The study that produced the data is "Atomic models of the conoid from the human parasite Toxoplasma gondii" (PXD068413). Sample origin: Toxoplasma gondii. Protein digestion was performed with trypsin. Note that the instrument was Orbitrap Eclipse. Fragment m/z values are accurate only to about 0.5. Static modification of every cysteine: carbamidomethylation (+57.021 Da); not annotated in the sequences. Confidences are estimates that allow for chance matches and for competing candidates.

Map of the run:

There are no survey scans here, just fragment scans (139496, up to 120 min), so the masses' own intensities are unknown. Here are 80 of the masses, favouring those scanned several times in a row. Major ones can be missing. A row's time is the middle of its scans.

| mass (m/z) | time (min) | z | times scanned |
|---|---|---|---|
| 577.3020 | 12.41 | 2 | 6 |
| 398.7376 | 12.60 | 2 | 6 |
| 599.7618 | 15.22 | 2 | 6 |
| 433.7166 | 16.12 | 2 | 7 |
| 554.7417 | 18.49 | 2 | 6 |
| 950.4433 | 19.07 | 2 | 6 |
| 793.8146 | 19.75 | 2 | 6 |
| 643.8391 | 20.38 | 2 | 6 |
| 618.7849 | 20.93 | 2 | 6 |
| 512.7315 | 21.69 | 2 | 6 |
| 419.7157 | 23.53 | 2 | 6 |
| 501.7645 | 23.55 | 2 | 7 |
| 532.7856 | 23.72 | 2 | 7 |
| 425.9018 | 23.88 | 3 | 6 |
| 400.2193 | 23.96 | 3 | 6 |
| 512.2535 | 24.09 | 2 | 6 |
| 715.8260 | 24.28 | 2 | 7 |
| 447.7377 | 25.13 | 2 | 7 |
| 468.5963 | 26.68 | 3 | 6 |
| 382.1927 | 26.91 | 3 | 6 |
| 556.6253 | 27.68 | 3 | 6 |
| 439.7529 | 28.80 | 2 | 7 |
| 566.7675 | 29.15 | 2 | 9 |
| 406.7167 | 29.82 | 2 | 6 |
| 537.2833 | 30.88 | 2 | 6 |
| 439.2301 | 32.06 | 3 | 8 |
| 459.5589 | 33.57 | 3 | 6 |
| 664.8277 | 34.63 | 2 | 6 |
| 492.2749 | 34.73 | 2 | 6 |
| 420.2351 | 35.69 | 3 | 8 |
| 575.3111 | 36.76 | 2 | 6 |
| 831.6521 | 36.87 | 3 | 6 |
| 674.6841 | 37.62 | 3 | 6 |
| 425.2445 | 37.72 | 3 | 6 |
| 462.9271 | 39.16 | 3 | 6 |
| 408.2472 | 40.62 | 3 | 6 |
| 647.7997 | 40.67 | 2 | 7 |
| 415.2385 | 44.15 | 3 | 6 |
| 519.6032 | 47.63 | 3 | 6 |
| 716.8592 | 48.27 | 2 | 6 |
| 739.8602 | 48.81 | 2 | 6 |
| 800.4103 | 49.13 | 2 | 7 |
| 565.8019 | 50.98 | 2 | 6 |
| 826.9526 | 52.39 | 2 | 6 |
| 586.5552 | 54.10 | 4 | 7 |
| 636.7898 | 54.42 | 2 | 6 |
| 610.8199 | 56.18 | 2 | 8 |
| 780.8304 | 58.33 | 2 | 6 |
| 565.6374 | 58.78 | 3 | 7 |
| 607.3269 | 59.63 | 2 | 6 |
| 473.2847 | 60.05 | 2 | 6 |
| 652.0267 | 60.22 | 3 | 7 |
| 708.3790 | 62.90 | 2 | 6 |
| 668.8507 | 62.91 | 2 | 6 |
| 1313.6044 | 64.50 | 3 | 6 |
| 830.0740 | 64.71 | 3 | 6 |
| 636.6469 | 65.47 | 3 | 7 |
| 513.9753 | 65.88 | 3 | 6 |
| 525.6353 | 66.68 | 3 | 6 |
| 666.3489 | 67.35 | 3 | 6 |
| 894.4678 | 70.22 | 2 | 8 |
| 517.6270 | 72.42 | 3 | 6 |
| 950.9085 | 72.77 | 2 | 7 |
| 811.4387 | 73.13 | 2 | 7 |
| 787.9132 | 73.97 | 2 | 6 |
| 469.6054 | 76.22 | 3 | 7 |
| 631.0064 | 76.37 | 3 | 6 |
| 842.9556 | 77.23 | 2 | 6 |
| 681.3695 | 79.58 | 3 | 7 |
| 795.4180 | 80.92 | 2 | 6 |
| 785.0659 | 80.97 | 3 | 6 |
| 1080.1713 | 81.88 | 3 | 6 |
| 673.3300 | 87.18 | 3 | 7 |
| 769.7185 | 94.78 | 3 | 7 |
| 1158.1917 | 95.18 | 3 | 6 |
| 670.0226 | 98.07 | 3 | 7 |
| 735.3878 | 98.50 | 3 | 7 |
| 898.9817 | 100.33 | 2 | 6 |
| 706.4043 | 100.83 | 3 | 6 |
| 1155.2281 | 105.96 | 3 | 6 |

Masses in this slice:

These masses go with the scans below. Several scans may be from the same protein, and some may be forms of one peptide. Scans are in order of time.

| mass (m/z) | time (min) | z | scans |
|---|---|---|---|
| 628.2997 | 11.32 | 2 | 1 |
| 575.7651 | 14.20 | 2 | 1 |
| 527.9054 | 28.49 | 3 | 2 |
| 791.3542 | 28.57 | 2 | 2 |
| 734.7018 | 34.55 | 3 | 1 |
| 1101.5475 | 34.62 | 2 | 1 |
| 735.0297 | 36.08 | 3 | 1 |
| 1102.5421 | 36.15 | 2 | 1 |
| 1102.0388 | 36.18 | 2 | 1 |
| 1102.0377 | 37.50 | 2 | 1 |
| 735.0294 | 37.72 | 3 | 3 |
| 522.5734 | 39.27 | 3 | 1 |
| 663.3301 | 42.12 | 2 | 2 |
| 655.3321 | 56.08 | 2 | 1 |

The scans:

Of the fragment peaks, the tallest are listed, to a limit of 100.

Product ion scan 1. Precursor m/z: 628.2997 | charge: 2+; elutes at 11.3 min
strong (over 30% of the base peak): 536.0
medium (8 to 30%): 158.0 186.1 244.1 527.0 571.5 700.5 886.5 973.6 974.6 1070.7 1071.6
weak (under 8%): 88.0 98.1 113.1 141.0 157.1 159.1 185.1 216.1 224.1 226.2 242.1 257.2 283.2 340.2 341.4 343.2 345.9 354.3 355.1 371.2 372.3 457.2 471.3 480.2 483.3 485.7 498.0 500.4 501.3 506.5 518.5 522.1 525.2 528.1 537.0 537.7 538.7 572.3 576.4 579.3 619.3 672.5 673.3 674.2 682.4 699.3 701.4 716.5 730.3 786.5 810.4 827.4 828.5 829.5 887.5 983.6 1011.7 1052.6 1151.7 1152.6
Annotated peaks: 244.1 [y2 +PK]; 372.3 [y3 +Q]; 500.4 [y4 +Q]; 571.5 [y5 +A]; 700.5 [y6 +E]; 829.5 [y7 +E]; 886.5 [y8 +G]; 973.6 [y9 +S]; 1070.7 [y10 +P]; 536.0 [y10^2+]; 186.1 [b2 +NA]; 283.2 [b3 +P]; 226.2 [y2-18]; 483.3 [y4-17]; 527.0 [y10-18^2+]; 158.0 [a2]; 501.3 [y4 iso1]; 572.3 [y5 iso1]; 701.4 [y6 iso1]; 887.5 [y8 iso1]; 974.6 [y9 iso1]; 1071.6 [y10 iso1]
Top candidate: NAPSGEEAQQPK
Match probability: 99%

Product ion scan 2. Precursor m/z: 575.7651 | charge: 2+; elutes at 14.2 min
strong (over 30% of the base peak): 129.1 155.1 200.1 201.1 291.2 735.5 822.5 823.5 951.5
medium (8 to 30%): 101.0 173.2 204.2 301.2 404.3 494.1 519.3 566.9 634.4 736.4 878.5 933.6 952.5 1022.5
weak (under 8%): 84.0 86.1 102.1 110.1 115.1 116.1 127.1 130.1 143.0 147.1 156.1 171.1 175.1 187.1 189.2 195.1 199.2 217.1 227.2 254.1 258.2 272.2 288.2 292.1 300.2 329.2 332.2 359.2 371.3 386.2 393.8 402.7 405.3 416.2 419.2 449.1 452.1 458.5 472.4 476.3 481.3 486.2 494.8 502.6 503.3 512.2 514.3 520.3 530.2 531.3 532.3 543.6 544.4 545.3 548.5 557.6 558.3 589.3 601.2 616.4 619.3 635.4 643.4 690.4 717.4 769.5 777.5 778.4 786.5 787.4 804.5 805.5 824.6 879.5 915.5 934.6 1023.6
Annotated peaks: 147.1 [y1 +K]; 204.2 [y2 +G]; 291.2 [y3 +S]; 404.3 [y4 +L]; 519.3 [y5 +D]; 634.4 [y6 +D]; 735.5 [y7 +T]; 822.5 [y8 +S]; 951.5 [y9 +E]; 1022.5 [y10 +A]; 129.1 [b2 +GA]; 200.1 [b3 +A]; 329.2 [b4 +E]; 416.2 [b5 +S]; 187.1 [y2-17]; 616.4 [y6-18]; 717.4 [y7-18]; 804.5 [y8-18]; 101.0 [a2]; 301.2 [a4]; 566.9 [precursor-18^2+]; 86.1 [imm(L/I)]; 405.3 [y4 iso1]; 520.3 [y5 iso1]; 635.4 [y6 iso1]; 736.4 [y7 iso1]; 823.5 [y8 iso1]; 952.5 [y9 iso1]; 1023.6 [y10 iso1]
Top candidate: GAAESTDDLSGK
Match probability: 99%

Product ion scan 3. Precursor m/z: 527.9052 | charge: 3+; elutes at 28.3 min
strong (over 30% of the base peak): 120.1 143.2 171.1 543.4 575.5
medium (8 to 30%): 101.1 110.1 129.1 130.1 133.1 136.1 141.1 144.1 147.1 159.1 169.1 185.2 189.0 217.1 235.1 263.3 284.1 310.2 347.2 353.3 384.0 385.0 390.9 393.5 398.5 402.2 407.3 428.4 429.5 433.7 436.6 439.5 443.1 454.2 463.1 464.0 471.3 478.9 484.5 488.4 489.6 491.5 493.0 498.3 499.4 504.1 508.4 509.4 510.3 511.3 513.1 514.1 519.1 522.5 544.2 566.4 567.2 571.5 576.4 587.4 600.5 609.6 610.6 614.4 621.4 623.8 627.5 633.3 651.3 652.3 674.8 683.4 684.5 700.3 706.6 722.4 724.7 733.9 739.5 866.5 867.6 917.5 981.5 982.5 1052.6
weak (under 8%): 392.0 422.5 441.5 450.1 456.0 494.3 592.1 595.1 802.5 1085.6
Annotated peaks: 147.1 [y1 +K]; 310.2 [y2 +Y]; 651.3 [y5 +HGM[+15.9949]]; 722.4 [y6 +A]; 866.5 [y8 +GS]; 433.7 [y8^2+]; 981.5 [y9 +D]; 491.5 [y9^2+]; 575.5 [y11^2+ +PA]; 706.6 [y13^2+ +FD]; 171.1 [b2 +AV]; 129.1 [y1-18]; 143.2 [a2]; 110.1 [imm(H)]; 120.1 [imm(F)]; 136.1 [imm(Y)]; 982.5 [y9 iso1]
Top candidate: AVFDPADGSAHGM[+15.9949]YK
Match probability: 99%

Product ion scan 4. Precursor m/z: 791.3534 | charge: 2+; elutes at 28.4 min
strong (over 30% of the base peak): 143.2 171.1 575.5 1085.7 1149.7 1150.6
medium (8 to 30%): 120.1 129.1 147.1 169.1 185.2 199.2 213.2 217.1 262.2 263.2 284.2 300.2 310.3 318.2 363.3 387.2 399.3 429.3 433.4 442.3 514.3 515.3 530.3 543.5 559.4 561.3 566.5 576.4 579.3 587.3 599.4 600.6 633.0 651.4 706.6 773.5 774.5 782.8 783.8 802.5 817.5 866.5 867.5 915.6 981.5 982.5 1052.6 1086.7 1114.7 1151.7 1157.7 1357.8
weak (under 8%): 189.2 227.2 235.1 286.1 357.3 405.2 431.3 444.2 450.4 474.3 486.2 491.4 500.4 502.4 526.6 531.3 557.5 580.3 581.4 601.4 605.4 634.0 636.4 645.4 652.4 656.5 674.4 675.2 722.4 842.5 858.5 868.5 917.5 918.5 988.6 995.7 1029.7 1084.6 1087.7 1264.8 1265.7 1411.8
Same neutral mass as scan 3, in a different charge state and at about the same time. Recurring here: that scan's y2, y5, y6, y8, y9, y9^2+, y11^2+ and y13^2+.
Annotated peaks: 147.1 [y1 +K]; 310.3 [y2 +Y]; 514.3 [y4 +GM[+15.9949]]; 651.4 [y5 +H]; 722.4 [y6 +A]; 866.5 [y8 +GS]; 981.5 [y9 +D]; 491.4 [y9^2+]; 1052.6 [y10 +A]; 1149.7 [y11 +P]; 575.5 [y11^2+]; 1264.8 [y12 +D]; 633.0 [y12^2+]; 1411.8 [y13 +F]; 706.6 [y13^2+]; 171.1 [b2 +AV]; 318.2 [b3 +F]; 433.4 [b4 +D]; 530.3 [b5 +P]; 773.5 [b8 +ADG]; 129.1 [y1-18]; 300.2 [b3-18]; 842.5 [b9-18]; 143.2 [a2]; 502.4 [a5]; 782.8 [precursor-18^2+]; 120.1 [imm(F)]; 531.3 [b5 iso1]; 652.4 [y5 iso1]; 982.5 [y9 iso1]; 1150.6 [y11 iso1]; 1265.7 [y12 iso1]
Top candidate: AVFDPADGSAHGM[+15.9949]YK
Match probability: 99%

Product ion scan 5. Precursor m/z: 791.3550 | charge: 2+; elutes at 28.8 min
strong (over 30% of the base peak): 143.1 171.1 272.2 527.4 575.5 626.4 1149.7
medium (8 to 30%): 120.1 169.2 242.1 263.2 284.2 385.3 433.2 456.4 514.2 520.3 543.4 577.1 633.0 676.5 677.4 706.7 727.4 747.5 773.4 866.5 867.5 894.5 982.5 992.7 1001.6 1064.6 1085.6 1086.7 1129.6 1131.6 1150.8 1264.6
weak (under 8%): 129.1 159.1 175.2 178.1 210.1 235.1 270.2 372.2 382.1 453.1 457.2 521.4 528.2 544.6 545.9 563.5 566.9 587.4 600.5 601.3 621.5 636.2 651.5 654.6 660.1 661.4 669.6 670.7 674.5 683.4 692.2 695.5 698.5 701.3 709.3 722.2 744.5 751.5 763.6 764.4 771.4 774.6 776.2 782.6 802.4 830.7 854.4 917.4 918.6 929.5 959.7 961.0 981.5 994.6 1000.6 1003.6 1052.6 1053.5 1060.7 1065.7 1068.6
Same neutral mass as scan 3, at another charge and at about the same time. Shared peaks include that scan's b2, y5, y6, y8, y9, y11^2+ and y13^2+.
Annotated peaks: 514.2 [y4]; 651.5 [y5 +H]; 722.2 [y6 +A]; 866.5 [y8 +GS]; 981.5 [y9 +D]; 1052.6 [y10 +A]; 1149.7 [y11 +P]; 575.5 [y11^2+]; 1264.6 [y12 +D]; 633.0 [y12^2+]; 706.7 [y13^2+ +F]; 171.1 [b2 +AV]; 433.2 [b4 +FD]; 773.4 [b8]; 1068.6 [b11 +SAH]; 129.1 [y1-18]; 1131.6 [y11-18]; 698.5 [b7-18]; 143.1 [a2]; 120.1 [imm(F)]; 774.6 [b8 iso1]; 867.5 [y8 iso1]; 1053.5 [y10 iso1]; 1150.8 [y11 iso1]
Top candidate: AVFDPADGSAHGM[+15.9949]YK
Match probability: 99%

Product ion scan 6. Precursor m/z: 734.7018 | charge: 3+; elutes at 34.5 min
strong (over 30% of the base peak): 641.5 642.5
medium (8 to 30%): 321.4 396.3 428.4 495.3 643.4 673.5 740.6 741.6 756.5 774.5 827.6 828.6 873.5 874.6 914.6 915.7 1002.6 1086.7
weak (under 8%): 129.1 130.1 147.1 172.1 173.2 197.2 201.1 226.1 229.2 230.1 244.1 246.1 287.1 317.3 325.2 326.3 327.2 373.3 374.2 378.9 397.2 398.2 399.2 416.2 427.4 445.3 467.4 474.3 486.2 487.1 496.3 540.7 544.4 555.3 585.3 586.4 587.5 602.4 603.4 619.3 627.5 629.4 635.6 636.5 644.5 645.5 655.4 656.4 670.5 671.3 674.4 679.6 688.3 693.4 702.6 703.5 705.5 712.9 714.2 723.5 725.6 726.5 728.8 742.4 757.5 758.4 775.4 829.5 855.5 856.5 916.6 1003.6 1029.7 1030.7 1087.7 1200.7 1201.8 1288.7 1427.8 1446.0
Annotated peaks: 317.3 [y3 +AVK]; 445.3 [y4 +Q]; 544.4 [y5 +V]; 641.5 [y6 +P]; 321.4 [y6^2+]; 740.6 [y7 +V]; 827.6 [y8 +S]; 914.6 [y9 +S]; 1029.7 [y10 +D]; 1086.7 [y11 +G]; 1200.7 [y12 +N]; 373.3 [b3 +KDE]; 474.3 [b4 +T]; 602.4 [b5 +Q]; 673.5 [b6 +A]; 774.5 [b7 +T]; 873.5 [b8 +V]; 1002.6 [b9 +E]; 587.5 [b11^2+ +NG]; 1288.7 [b12 +D]; 427.4 [y4-18]; 428.4 [y4-17]; 585.3 [b5-17]; 655.4 [b6-18]; 855.5 [b8-18]; 756.5 [b7-18 or y15-18^2+]; 603.4 [b5 iso1]; 642.5 [y6 iso1]; 674.4 [b6 iso1]; 741.6 [y7 iso1]; 775.4 [b7 iso1]; 874.6 [b8 iso1]; 1003.6 [b9 iso1]; 1087.7 [y11 iso1]; 1201.8 [y12 iso1]
Top candidate: KDETQATVENGDSSVPVQAVK
Match probability: 99%

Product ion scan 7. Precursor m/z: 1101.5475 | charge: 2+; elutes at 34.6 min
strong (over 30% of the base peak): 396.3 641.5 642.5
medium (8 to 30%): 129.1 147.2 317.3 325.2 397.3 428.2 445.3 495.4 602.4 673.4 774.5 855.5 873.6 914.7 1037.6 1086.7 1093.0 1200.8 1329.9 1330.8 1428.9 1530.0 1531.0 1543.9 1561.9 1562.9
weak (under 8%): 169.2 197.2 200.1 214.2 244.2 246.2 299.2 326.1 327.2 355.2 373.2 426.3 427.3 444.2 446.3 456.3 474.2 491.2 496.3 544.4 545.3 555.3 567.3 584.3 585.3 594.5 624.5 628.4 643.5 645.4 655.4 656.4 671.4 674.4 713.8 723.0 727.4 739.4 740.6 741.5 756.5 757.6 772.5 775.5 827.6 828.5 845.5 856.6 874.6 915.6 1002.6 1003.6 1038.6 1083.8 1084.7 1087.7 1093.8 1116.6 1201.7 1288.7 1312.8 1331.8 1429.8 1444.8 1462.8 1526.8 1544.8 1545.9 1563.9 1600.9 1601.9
Same neutral mass as scan 6, at another charge and at about the same time. The peaks in common include that scan's y4, y5, y6, y7, y8, y9, y11 and y12.
Annotated peaks: 147.2 [y1 +K]; 246.2 [y2 +V]; 317.3 [y3 +A]; 445.3 [y4 +Q]; 544.4 [y5 +V]; 641.5 [y6 +P]; 740.6 [y7 +V]; 827.6 [y8 +S]; 914.7 [y9 +S]; 1086.7 [y11 +GD]; 1200.8 [y12 +N]; 1329.9 [y13 +E]; 1428.9 [y14 +V]; 1530.0 [y15 +T]; 1600.9 [y16 +A]; 1037.6 [y20^2+]; 244.2 [b2 +KD]; 373.2 [b3 +E]; 474.2 [b4 +T]; 602.4 [b5 +Q]; 673.4 [b6 +A]; 774.5 [b7 +T]; 873.6 [b8 +V]; 1002.6 [b9 +E]; 1116.6 [b10 +N]; 1288.7 [b12 +GD]; 1462.8 [b14 +SS]; 1561.9 [b15 +V]; 624.5 [y6-17]; 1312.8 [y13-17]; 456.3 [b4-18]; 584.3 [b5-18]; 585.3 [b5-17]; 655.4 [b6-18]; 656.4 [b6-17]; 756.5 [b7-18]; 855.5 [b8-18]; 1444.8 [b14-18]; 1543.9 [b15-18]; 645.4 [a6]; 845.5 [a8]; 642.5 [y6 iso1]; 674.4 [b6 iso1]; 775.5 [b7 iso1]; 874.6 [b8 iso1]; 1003.6 [b9 iso1]; 1087.7 [y11 iso1]; 1201.7 [y12 iso1]; 1330.8 [y13 iso1]; 1429.8 [y14 iso1]; 1531.0 [y15 iso1]; 1562.9 [b15 iso1]; 1601.9 [y16 iso1]
Top candidate: KDETQATVENGDSSVPVQAVK
Match probability: 99%

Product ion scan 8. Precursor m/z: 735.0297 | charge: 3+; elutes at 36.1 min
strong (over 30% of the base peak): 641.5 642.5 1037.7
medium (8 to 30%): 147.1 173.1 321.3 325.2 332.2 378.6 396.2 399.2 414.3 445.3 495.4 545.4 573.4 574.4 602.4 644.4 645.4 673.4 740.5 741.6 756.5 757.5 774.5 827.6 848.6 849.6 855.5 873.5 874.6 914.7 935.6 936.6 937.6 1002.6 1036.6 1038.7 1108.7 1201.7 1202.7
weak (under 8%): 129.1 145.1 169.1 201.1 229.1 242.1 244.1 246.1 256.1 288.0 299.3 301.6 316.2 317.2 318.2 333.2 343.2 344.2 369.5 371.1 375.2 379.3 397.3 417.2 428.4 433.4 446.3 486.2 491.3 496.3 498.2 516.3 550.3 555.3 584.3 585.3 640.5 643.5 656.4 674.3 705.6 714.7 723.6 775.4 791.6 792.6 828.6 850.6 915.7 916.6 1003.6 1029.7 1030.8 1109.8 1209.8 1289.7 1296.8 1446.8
Against scan 6, this peptide measures about 0.98 Da heavier. The peaks in common include scan 6's y3, y4, y6, y6^2+, y7, y8, y9 and y10.
Annotated peaks: 147.1 [y1 +K]; 317.2 [y3 +AV]; 445.3 [y4 +Q]; 641.5 [y6 +PV]; 321.3 [y6^2+]; 740.5 [y7 +V]; 827.6 [y8 +S]; 414.3 [y8^2+]; 914.7 [y9 +S]; 1029.7 [y10 +D]; 1201.7 [y12 +N[+0.9840]G]; 1037.7 [y20^2+]; 244.1 [b2 +KD]; 602.4 [b5 +ETQ]; 673.4 [b6 +A]; 774.5 [b7 +T]; 873.5 [b8 +V]; 1002.6 [b9 +E]; 1289.7 [b12 +N[+0.9840]GD]; 129.1 [y1-18]; 299.3 [y3-18]; 584.3 [b5-18]; 585.3 [b5-17]; 756.5 [b7-18]; 855.5 [b8-18]; 645.4 [b12^2+ or a6]; 642.5 [y6 iso1]; 674.3 [b6 iso1]; 741.6 [y7 iso1]; 775.4 [b7 iso1]; 828.6 [y8 iso1]; 874.6 [b8 iso1]; 915.7 [y9 iso1]; 1003.6 [b9 iso1]; 1030.8 [y10 iso1]; 1202.7 [y12 iso1]
Top candidate: KDETQATVEN[+0.9840]GDSSVPVQAVK
Match probability: 99%

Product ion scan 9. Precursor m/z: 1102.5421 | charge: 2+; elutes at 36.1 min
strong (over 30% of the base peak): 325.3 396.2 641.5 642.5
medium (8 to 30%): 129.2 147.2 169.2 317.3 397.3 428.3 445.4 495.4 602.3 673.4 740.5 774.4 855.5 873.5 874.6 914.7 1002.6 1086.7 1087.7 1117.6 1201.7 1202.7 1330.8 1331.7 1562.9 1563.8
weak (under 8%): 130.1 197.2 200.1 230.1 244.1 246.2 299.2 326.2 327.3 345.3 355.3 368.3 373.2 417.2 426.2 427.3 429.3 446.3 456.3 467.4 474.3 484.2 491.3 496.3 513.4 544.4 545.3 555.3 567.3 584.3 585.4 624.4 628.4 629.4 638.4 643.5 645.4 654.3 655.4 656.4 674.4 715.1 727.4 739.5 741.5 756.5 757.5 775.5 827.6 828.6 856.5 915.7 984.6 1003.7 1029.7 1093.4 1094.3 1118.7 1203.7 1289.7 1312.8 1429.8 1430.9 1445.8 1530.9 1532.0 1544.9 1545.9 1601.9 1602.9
Annotated peaks: 147.2 [y1 +K]; 246.2 [y2 +V]; 317.3 [y3 +A]; 445.4 [y4 +Q]; 544.4 [y5 +V]; 641.5 [y6 +P]; 740.5 [y7 +V]; 827.6 [y8 +S]; 914.7 [y9 +S]; 1029.7 [y10 +D]; 1086.7 [y11 +G]; 1201.7 [y12 +N[+0.9840]]; 1330.8 [y13 +E]; 1429.8 [y14 +V]; 1530.9 [y15 +T]; 1601.9 [y16 +A]; 244.1 [b2 +KD]; 373.2 [b3 +E]; 474.3 [b4 +T]; 602.3 [b5 +Q]; 673.4 [b6 +A]; 774.4 [b7 +T]; 873.5 [b8 +V]; 1002.6 [b9 +E]; 1117.6 [b10 +N[+0.9840]]; 1289.7 [b12 +GD]; 1562.9 [b15 +SSV]; 129.2 [y1-18]; 427.3 [y4-18]; 428.3 [y4-17]; 624.4 [y6-17]; 1312.8 [y13-18]; 355.3 [b3-18]; 456.3 [b4-18]; 584.3 [b5-18]; 585.4 [b5-17]; 655.4 [b6-18]; 656.4 [b6-17]; 756.5 [b7-18]; 855.5 [b8-18]; 984.6 [b9-18]; 345.3 [a3]; 645.4 [a6]; 429.3 [y4-17 iso1]; 642.5 [y6 iso1]; 674.4 [b6 iso1]; 741.5 [y7 iso1]; 775.5 [b7 iso1]; 874.6 [b8 iso1]; 915.7 [y9 iso1]; 1003.7 [b9 iso1]; 1087.7 [y11 iso1]; 1118.7 [b10 iso1]; 1202.7 [y12 iso1]; 1331.7 [y13 iso1]; 1430.9 [y14 iso1]; 1532.0 [y15 iso1]; 1563.8 [b15 iso1]; 1602.9 [y16 iso1]
Top candidate: KDETQATVEN[+0.9840]GDSSVPVQAVK via the M+1 peak
Match probability: 90%

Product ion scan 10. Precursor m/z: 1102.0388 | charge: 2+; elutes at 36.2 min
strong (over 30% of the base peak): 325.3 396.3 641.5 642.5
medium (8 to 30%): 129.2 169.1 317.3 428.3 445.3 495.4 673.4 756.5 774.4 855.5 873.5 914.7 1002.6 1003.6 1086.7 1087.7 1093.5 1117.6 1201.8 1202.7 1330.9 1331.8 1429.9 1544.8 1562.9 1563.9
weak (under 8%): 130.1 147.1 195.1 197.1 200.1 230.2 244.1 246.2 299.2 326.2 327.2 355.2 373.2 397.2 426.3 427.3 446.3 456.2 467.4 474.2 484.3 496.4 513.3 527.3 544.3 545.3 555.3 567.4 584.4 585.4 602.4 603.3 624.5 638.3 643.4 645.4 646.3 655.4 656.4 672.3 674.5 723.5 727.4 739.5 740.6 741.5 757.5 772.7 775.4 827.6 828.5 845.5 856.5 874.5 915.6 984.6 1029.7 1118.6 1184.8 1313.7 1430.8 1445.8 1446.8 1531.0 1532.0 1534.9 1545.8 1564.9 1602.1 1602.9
Same neutral mass as scan 8, at another charge and at about the same time. The peaks in common include scan 8's y3, y4, y6, y7, y8, y9, y10 and y12.
Annotated peaks: 147.1 [y1 +K]; 246.2 [y2 +V]; 317.3 [y3 +A]; 445.3 [y4 +Q]; 641.5 [y6 +PV]; 740.6 [y7 +V]; 827.6 [y8 +S]; 914.7 [y9 +S]; 1029.7 [y10 +D]; 1086.7 [y11 +G]; 1201.8 [y12 +N[+0.9840]]; 1330.9 [y13 +E]; 1429.9 [y14 +V]; 1531.0 [y15 +T]; 244.1 [b2 +KD]; 373.2 [b3 +E]; 474.2 [b4 +T]; 602.4 [b5 +Q]; 673.4 [b6 +A]; 774.4 [b7 +T]; 873.5 [b8 +V]; 1002.6 [b9 +E]; 1117.6 [b10 +N[+0.9840]]; 1562.9 [b15]; 129.2 [y1-18]; 428.3 [y4-17]; 624.5 [y6-17]; 723.5 [y7-17]; 1184.8 [y12-17]; 1313.7 [y13-17]; 355.2 [b3-18]; 456.2 [b4-18]; 584.4 [b5-18]; 585.4 [b5-17]; 655.4 [b6-18]; 656.4 [b6-17]; 756.5 [b7-18]; 855.5 [b8-18]; 984.6 [b9-18]; 1445.8 [b14-18]; 1544.8 [b15-18]; 645.4 [a6]; 845.5 [a8]; 642.5 [y6 iso1]; 674.5 [b6 iso1]; 741.5 [y7 iso1]; 775.4 [b7 iso1]; 828.5 [y8 iso1]; 874.5 [b8 iso1]; 915.6 [y9 iso1]; 1003.6 [b9 iso1]; 1087.7 [y11 iso1]; 1118.6 [b10 iso1]; 1202.7 [y12 iso1]; 1331.8 [y13 iso1]; 1430.8 [y14 iso1]; 1532.0 [y15 iso1]; 1563.9 [b15 iso1]
Top candidate: KDETQATVEN[+0.9840]GDSSVPVQAVK
Match probability: 98%

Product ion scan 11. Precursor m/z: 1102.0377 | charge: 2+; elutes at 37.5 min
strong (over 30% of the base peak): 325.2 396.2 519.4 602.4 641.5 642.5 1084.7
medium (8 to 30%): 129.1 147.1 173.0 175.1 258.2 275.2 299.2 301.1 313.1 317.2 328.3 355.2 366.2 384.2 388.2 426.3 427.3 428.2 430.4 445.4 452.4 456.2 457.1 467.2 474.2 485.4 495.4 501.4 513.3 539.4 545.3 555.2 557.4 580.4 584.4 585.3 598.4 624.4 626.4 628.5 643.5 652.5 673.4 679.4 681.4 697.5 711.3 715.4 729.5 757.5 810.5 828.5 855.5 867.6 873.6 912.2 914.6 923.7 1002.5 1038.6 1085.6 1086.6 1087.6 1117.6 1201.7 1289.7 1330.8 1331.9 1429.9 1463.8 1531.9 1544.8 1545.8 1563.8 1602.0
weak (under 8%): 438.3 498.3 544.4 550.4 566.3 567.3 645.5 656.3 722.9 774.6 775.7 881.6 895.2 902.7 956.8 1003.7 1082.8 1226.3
The same precursor as scan 10. Recurring here: scan 10's y3, y4, y6, y9, y11, y12, y13 and y14.
Annotated peaks: 147.1 [y1 +K]; 317.2 [y3 +AV]; 445.4 [y4 +Q]; 544.4 [y5 +V]; 641.5 [y6 +P]; 914.6 [y9 +SSV]; 1086.6 [y11 +GD]; 1201.7 [y12 +N[+0.9840]]; 1330.8 [y13 +E]; 1429.9 [y14 +V]; 1602.0 [y16 +AT]; 474.2 [b4]; 602.4 [b5 +Q]; 673.4 [b6 +A]; 774.6 [b7 +T]; 873.6 [b8 +V]; 1002.5 [b9 +E]; 1117.6 [b10 +N[+0.9840]]; 1289.7 [b12 +GD]; 1463.8 [b14 +SS]; 129.1 [y1-18]; 427.3 [y4-18]; 355.2 [b3-18]; 456.2 [b4-18]; 584.4 [b5-18]; 656.3 [b6-17]; 757.5 [b7-17]; 855.5 [b8-18]; 550.4 [b10-18^2+]; 1544.8 [b15-18]; 642.5 [y6 iso1]; 1003.7 [b9 iso1]; 1087.6 [y11 iso1]; 1331.9 [y13 iso1]
Top candidate: KDETQATVEN[+0.9840]GDSSVPVQAVK
Match probability: 98%

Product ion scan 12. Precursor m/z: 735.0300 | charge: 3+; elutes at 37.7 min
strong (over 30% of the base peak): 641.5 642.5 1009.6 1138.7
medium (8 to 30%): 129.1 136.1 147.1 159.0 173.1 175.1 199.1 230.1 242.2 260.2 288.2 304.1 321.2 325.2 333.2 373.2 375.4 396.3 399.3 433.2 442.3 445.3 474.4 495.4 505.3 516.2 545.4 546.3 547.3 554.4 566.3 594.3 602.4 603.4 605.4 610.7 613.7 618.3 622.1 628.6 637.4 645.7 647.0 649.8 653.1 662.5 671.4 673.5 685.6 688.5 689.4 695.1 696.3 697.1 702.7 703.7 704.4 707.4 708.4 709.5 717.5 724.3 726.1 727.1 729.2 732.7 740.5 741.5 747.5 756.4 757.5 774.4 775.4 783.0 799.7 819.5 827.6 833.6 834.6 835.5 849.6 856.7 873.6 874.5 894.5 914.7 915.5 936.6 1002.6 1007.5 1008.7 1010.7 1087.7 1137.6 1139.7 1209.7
Same precursor as scan 8, but 2 min later. The peaks in common include scan 8's b8, b9, y1, y4, y6, y7, y8 and y9.
Annotated peaks: 147.1 [y1 +K]; 445.3 [y4 +QAV]; 641.5 [y6 +PV]; 740.5 [y7 +V]; 827.6 [y8 +S]; 914.7 [y9 +S]; 373.2 [b3 +KDE]; 474.4 [b4 +T]; 602.4 [b5 +Q]; 673.5 [b6 +A]; 774.4 [b7 +T]; 873.6 [b8 +V]; 1002.6 [b9 +E]; 645.7 [b12^2+ +N[+0.9840]GD]; 732.7 [b14^2+ +SS]; 756.4 [b7-18]; 642.5 [y6 iso1]; 775.4 [b7 iso1]; 874.5 [b8 iso1]; 915.5 [y9 iso1]
Top candidate: KDETQATVEN[+0.9840]GDSSVPVQAVK
Match probability: 85%

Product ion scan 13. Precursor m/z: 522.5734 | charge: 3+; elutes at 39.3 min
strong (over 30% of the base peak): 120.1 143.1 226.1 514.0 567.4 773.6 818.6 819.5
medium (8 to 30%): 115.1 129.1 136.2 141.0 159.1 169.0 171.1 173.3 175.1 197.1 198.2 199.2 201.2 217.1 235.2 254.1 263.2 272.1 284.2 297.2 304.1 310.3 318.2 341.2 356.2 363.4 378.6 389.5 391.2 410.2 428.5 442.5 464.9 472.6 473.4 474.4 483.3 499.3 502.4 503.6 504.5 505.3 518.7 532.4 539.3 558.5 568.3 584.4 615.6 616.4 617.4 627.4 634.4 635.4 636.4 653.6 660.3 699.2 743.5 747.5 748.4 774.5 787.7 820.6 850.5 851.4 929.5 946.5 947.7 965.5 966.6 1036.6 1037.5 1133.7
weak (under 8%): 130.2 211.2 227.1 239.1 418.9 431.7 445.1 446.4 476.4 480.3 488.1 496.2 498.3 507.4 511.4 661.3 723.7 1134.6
Compared with scan 4, this peptide measures about 15.99 Da lighter. The peaks in common include scan 4's b8 and y2. Moved by the same mass, divided by the ion's charge: that scan's y4 to 498.3, y5 to 635.4, y8 to 850.5, y9 to 965.5, y9^2+ to 483.3.
Annotated peaks: 310.3 [y2 +YK]; 498.3 [y4 +GM]; 635.4 [y5 +H]; 850.5 [y8 +GSA]; 965.5 [y9 +D]; 483.3 [y9^2+]; 1036.6 [y10 +A]; 567.4 [y11^2+ +P]; 773.6 [b8]; 480.3 [y4-18]; 143.1 [a2]; 120.1 [imm(F)]; 136.2 [imm(Y)]; 636.4 [y5 iso1]; 774.5 [b8 iso1]; 851.4 [y8 iso1]; 966.6 [y9 iso1]; 1037.5 [y10 iso1]
Top candidate: AVFDPADGSAHGMYK
Match probability: 99%

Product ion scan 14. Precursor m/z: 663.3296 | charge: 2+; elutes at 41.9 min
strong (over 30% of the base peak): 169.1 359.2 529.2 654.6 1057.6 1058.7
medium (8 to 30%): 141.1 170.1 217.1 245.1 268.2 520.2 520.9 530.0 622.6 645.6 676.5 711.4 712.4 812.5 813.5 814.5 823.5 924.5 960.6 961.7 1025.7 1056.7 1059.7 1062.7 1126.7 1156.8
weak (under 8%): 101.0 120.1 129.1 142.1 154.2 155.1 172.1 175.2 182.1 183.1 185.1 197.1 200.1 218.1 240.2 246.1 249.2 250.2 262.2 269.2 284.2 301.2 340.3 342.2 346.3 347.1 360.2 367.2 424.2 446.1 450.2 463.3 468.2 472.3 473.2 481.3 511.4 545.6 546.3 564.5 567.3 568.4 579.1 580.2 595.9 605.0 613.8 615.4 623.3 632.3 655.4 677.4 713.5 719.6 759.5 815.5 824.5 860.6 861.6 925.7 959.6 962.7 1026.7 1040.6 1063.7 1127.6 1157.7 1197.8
Annotated peaks: 175.2 [y1 +R]; 262.2 [y2 +S]; 359.2 [y3 +P]; 472.3 [y4 +L]; 529.2 [y5 +G]; 676.5 [y6 +F]; 823.5 [y7 +M[+15.9949]]; 924.5 [y8 +T]; 1025.7 [y9 +T]; 1126.7 [y10 +T]; 1197.8 [y11 +A]; 200.1 [b2 +QA]; 301.2 [b3 +T]; 245.1 [y2-17]; 342.2 [y3-17]; 511.4 [y5-18]; 182.1 [b2-18]; 284.2 [b3-17]; 632.3 [b6-18]; 172.1 [a2]; 654.6 [precursor-18^2+]; 120.1 [imm(F)]; 360.2 [y3 iso1]; 677.4 [y6 iso1]; 824.5 [y7 iso1]; 925.7 [y8 iso1]; 1026.7 [y9 iso1]; 1127.6 [y10 iso1]
Top candidate: QATTTM[+15.9949]FGLPSR
Match probability: 50%
Not ruled out: QATTTM[+15.9949]FGIPSR, 50%

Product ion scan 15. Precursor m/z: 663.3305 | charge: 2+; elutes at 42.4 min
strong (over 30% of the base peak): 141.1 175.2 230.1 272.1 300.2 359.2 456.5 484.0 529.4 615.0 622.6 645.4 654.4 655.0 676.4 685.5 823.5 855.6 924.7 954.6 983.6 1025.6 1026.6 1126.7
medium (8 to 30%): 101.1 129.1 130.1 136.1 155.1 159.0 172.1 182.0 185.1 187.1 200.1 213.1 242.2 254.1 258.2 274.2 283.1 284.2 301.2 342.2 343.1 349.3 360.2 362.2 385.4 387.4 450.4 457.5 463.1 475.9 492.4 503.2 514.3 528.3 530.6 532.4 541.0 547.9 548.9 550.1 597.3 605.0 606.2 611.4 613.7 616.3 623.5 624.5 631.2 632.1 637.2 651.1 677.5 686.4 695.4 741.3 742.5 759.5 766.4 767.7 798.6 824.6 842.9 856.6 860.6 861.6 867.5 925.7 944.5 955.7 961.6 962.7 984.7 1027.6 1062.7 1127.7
Annotated peaks: 175.2 [y1 +R]; 359.2 [y3 +PS]; 529.4 [y5 +GL]; 676.4 [y6 +F]; 823.5 [y7 +M[+15.9949]]; 924.7 [y8 +T]; 1025.6 [y9 +T]; 1126.7 [y10 +T]; 200.1 [b2 +QA]; 284.2 [b3-17]; 172.1 [a2]; 654.4 [precursor-18^2+]; 360.2 [y3 iso1]; 530.6 [y5 iso1]; 824.6 [y7 iso1]; 925.7 [y8 iso1]; 1026.6 [y9 iso1]; 1127.7 [y10 iso1]
Top candidate: QATTTM[+15.9949]FGLPSR
Match probability: 50%
Not ruled out: QATTTM[+15.9949]FGIPSR, 50%

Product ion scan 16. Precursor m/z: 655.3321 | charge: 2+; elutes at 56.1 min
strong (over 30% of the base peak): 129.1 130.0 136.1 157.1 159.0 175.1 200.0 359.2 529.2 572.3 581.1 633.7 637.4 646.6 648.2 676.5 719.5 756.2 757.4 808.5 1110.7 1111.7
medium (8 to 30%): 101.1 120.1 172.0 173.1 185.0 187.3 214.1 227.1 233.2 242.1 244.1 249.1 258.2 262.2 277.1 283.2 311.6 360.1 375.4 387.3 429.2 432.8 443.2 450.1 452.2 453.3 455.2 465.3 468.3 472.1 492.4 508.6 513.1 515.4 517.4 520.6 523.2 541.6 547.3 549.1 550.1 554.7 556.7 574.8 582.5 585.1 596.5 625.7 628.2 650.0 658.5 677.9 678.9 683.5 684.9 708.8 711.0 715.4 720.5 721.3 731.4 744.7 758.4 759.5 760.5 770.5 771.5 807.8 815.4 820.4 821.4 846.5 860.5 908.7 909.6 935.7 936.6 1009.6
Annotated peaks: 175.1 [y1 +R]; 262.2 [y2 +S]; 359.2 [y3 +P]; 472.1 [y4 +L]; 529.2 [y5 +G]; 676.5 [y6 +F]; 908.7 [y8 +TM]; 1009.6 [y9 +T]; 1110.7 [y10 +T]; 200.0 [b2 +QA]; 157.1 [y1-18]; 244.1 [y2-18]; 283.2 [b3-18]; 820.4 [b8-18]; 821.4 [b8-17]; 101.1 [a1]; 172.0 [a2]; 646.6 [precursor-18^2+]; 120.1 [imm(F)]
Top candidate: QATTTMFGLPSR
Match probability: 50%
Not ruled out: QATTTMFGIPSR, 50%

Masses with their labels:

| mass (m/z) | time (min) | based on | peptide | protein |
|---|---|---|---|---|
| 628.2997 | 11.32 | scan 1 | NAPSGEEAQQPK | Inner membrane complex protein 22 (A0A125YHU0) |
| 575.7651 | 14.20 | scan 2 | GAAESTDDLSGK | Inner membrane complex protein 22 (A0A125YHU0) |
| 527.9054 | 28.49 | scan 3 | AVFDPADGSAHGM[+15.9949]YK | Inner membrane complex protein 22 (A0A125YHU0) |
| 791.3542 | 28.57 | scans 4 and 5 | AVFDPADGSAHGM[+15.9949]YK | Inner membrane complex protein 22 (A0A125YHU0) |
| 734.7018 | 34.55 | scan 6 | KDETQATVENGDSSVPVQAVK | Inner membrane complex protein 22 (A0A125YHU0) |
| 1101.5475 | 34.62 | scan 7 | KDETQATVENGDSSVPVQAVK | Inner membrane complex protein 22 (A0A125YHU0) |
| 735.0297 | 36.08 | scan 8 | KDETQATVEN[+0.9840]GDSSVPVQAVK | Inner membrane complex protein 22 (A0A125YHU0) |
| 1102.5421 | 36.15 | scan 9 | KDETQATVEN[+0.9840]GDSSVPVQAVK via the M+1 peak | Inner membrane complex protein 22 (A0A125YHU0) |
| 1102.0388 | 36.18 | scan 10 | KDETQATVEN[+0.9840]GDSSVPVQAVK | Inner membrane complex protein 22 (A0A125YHU0) |
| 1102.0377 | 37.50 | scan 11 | KDETQATVEN[+0.9840]GDSSVPVQAVK | Inner membrane complex protein 22 (A0A125YHU0) |
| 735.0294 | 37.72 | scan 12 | KDETQATVEN[+0.9840]GDSSVPVQAVK | Inner membrane complex protein 22 (A0A125YHU0) |
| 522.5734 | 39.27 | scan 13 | AVFDPADGSAHGMYK | Inner membrane complex protein 22 (A0A125YHU0) |
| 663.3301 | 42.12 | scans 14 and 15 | QATTTM[+15.9949]FGLPSR (I or L uncertain) | Inner membrane complex protein 22 (A0A125YHU0) |
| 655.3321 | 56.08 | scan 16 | QATTTMFGLPSR (I or L uncertain) | Inner membrane complex protein 22 (A0A125YHU0) |

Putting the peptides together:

- Scans 1, 2, 3, 4, 5, 6, 7, 8, 9, 10, 11, 12, 13, 14, 15 and 16: 5 peptides of Inner membrane complex protein 22 (TGME49_316340, A0A125YHU0). These scans cover residues 10-42, 51-62, 94-105 and 214-228 of its 243 residues.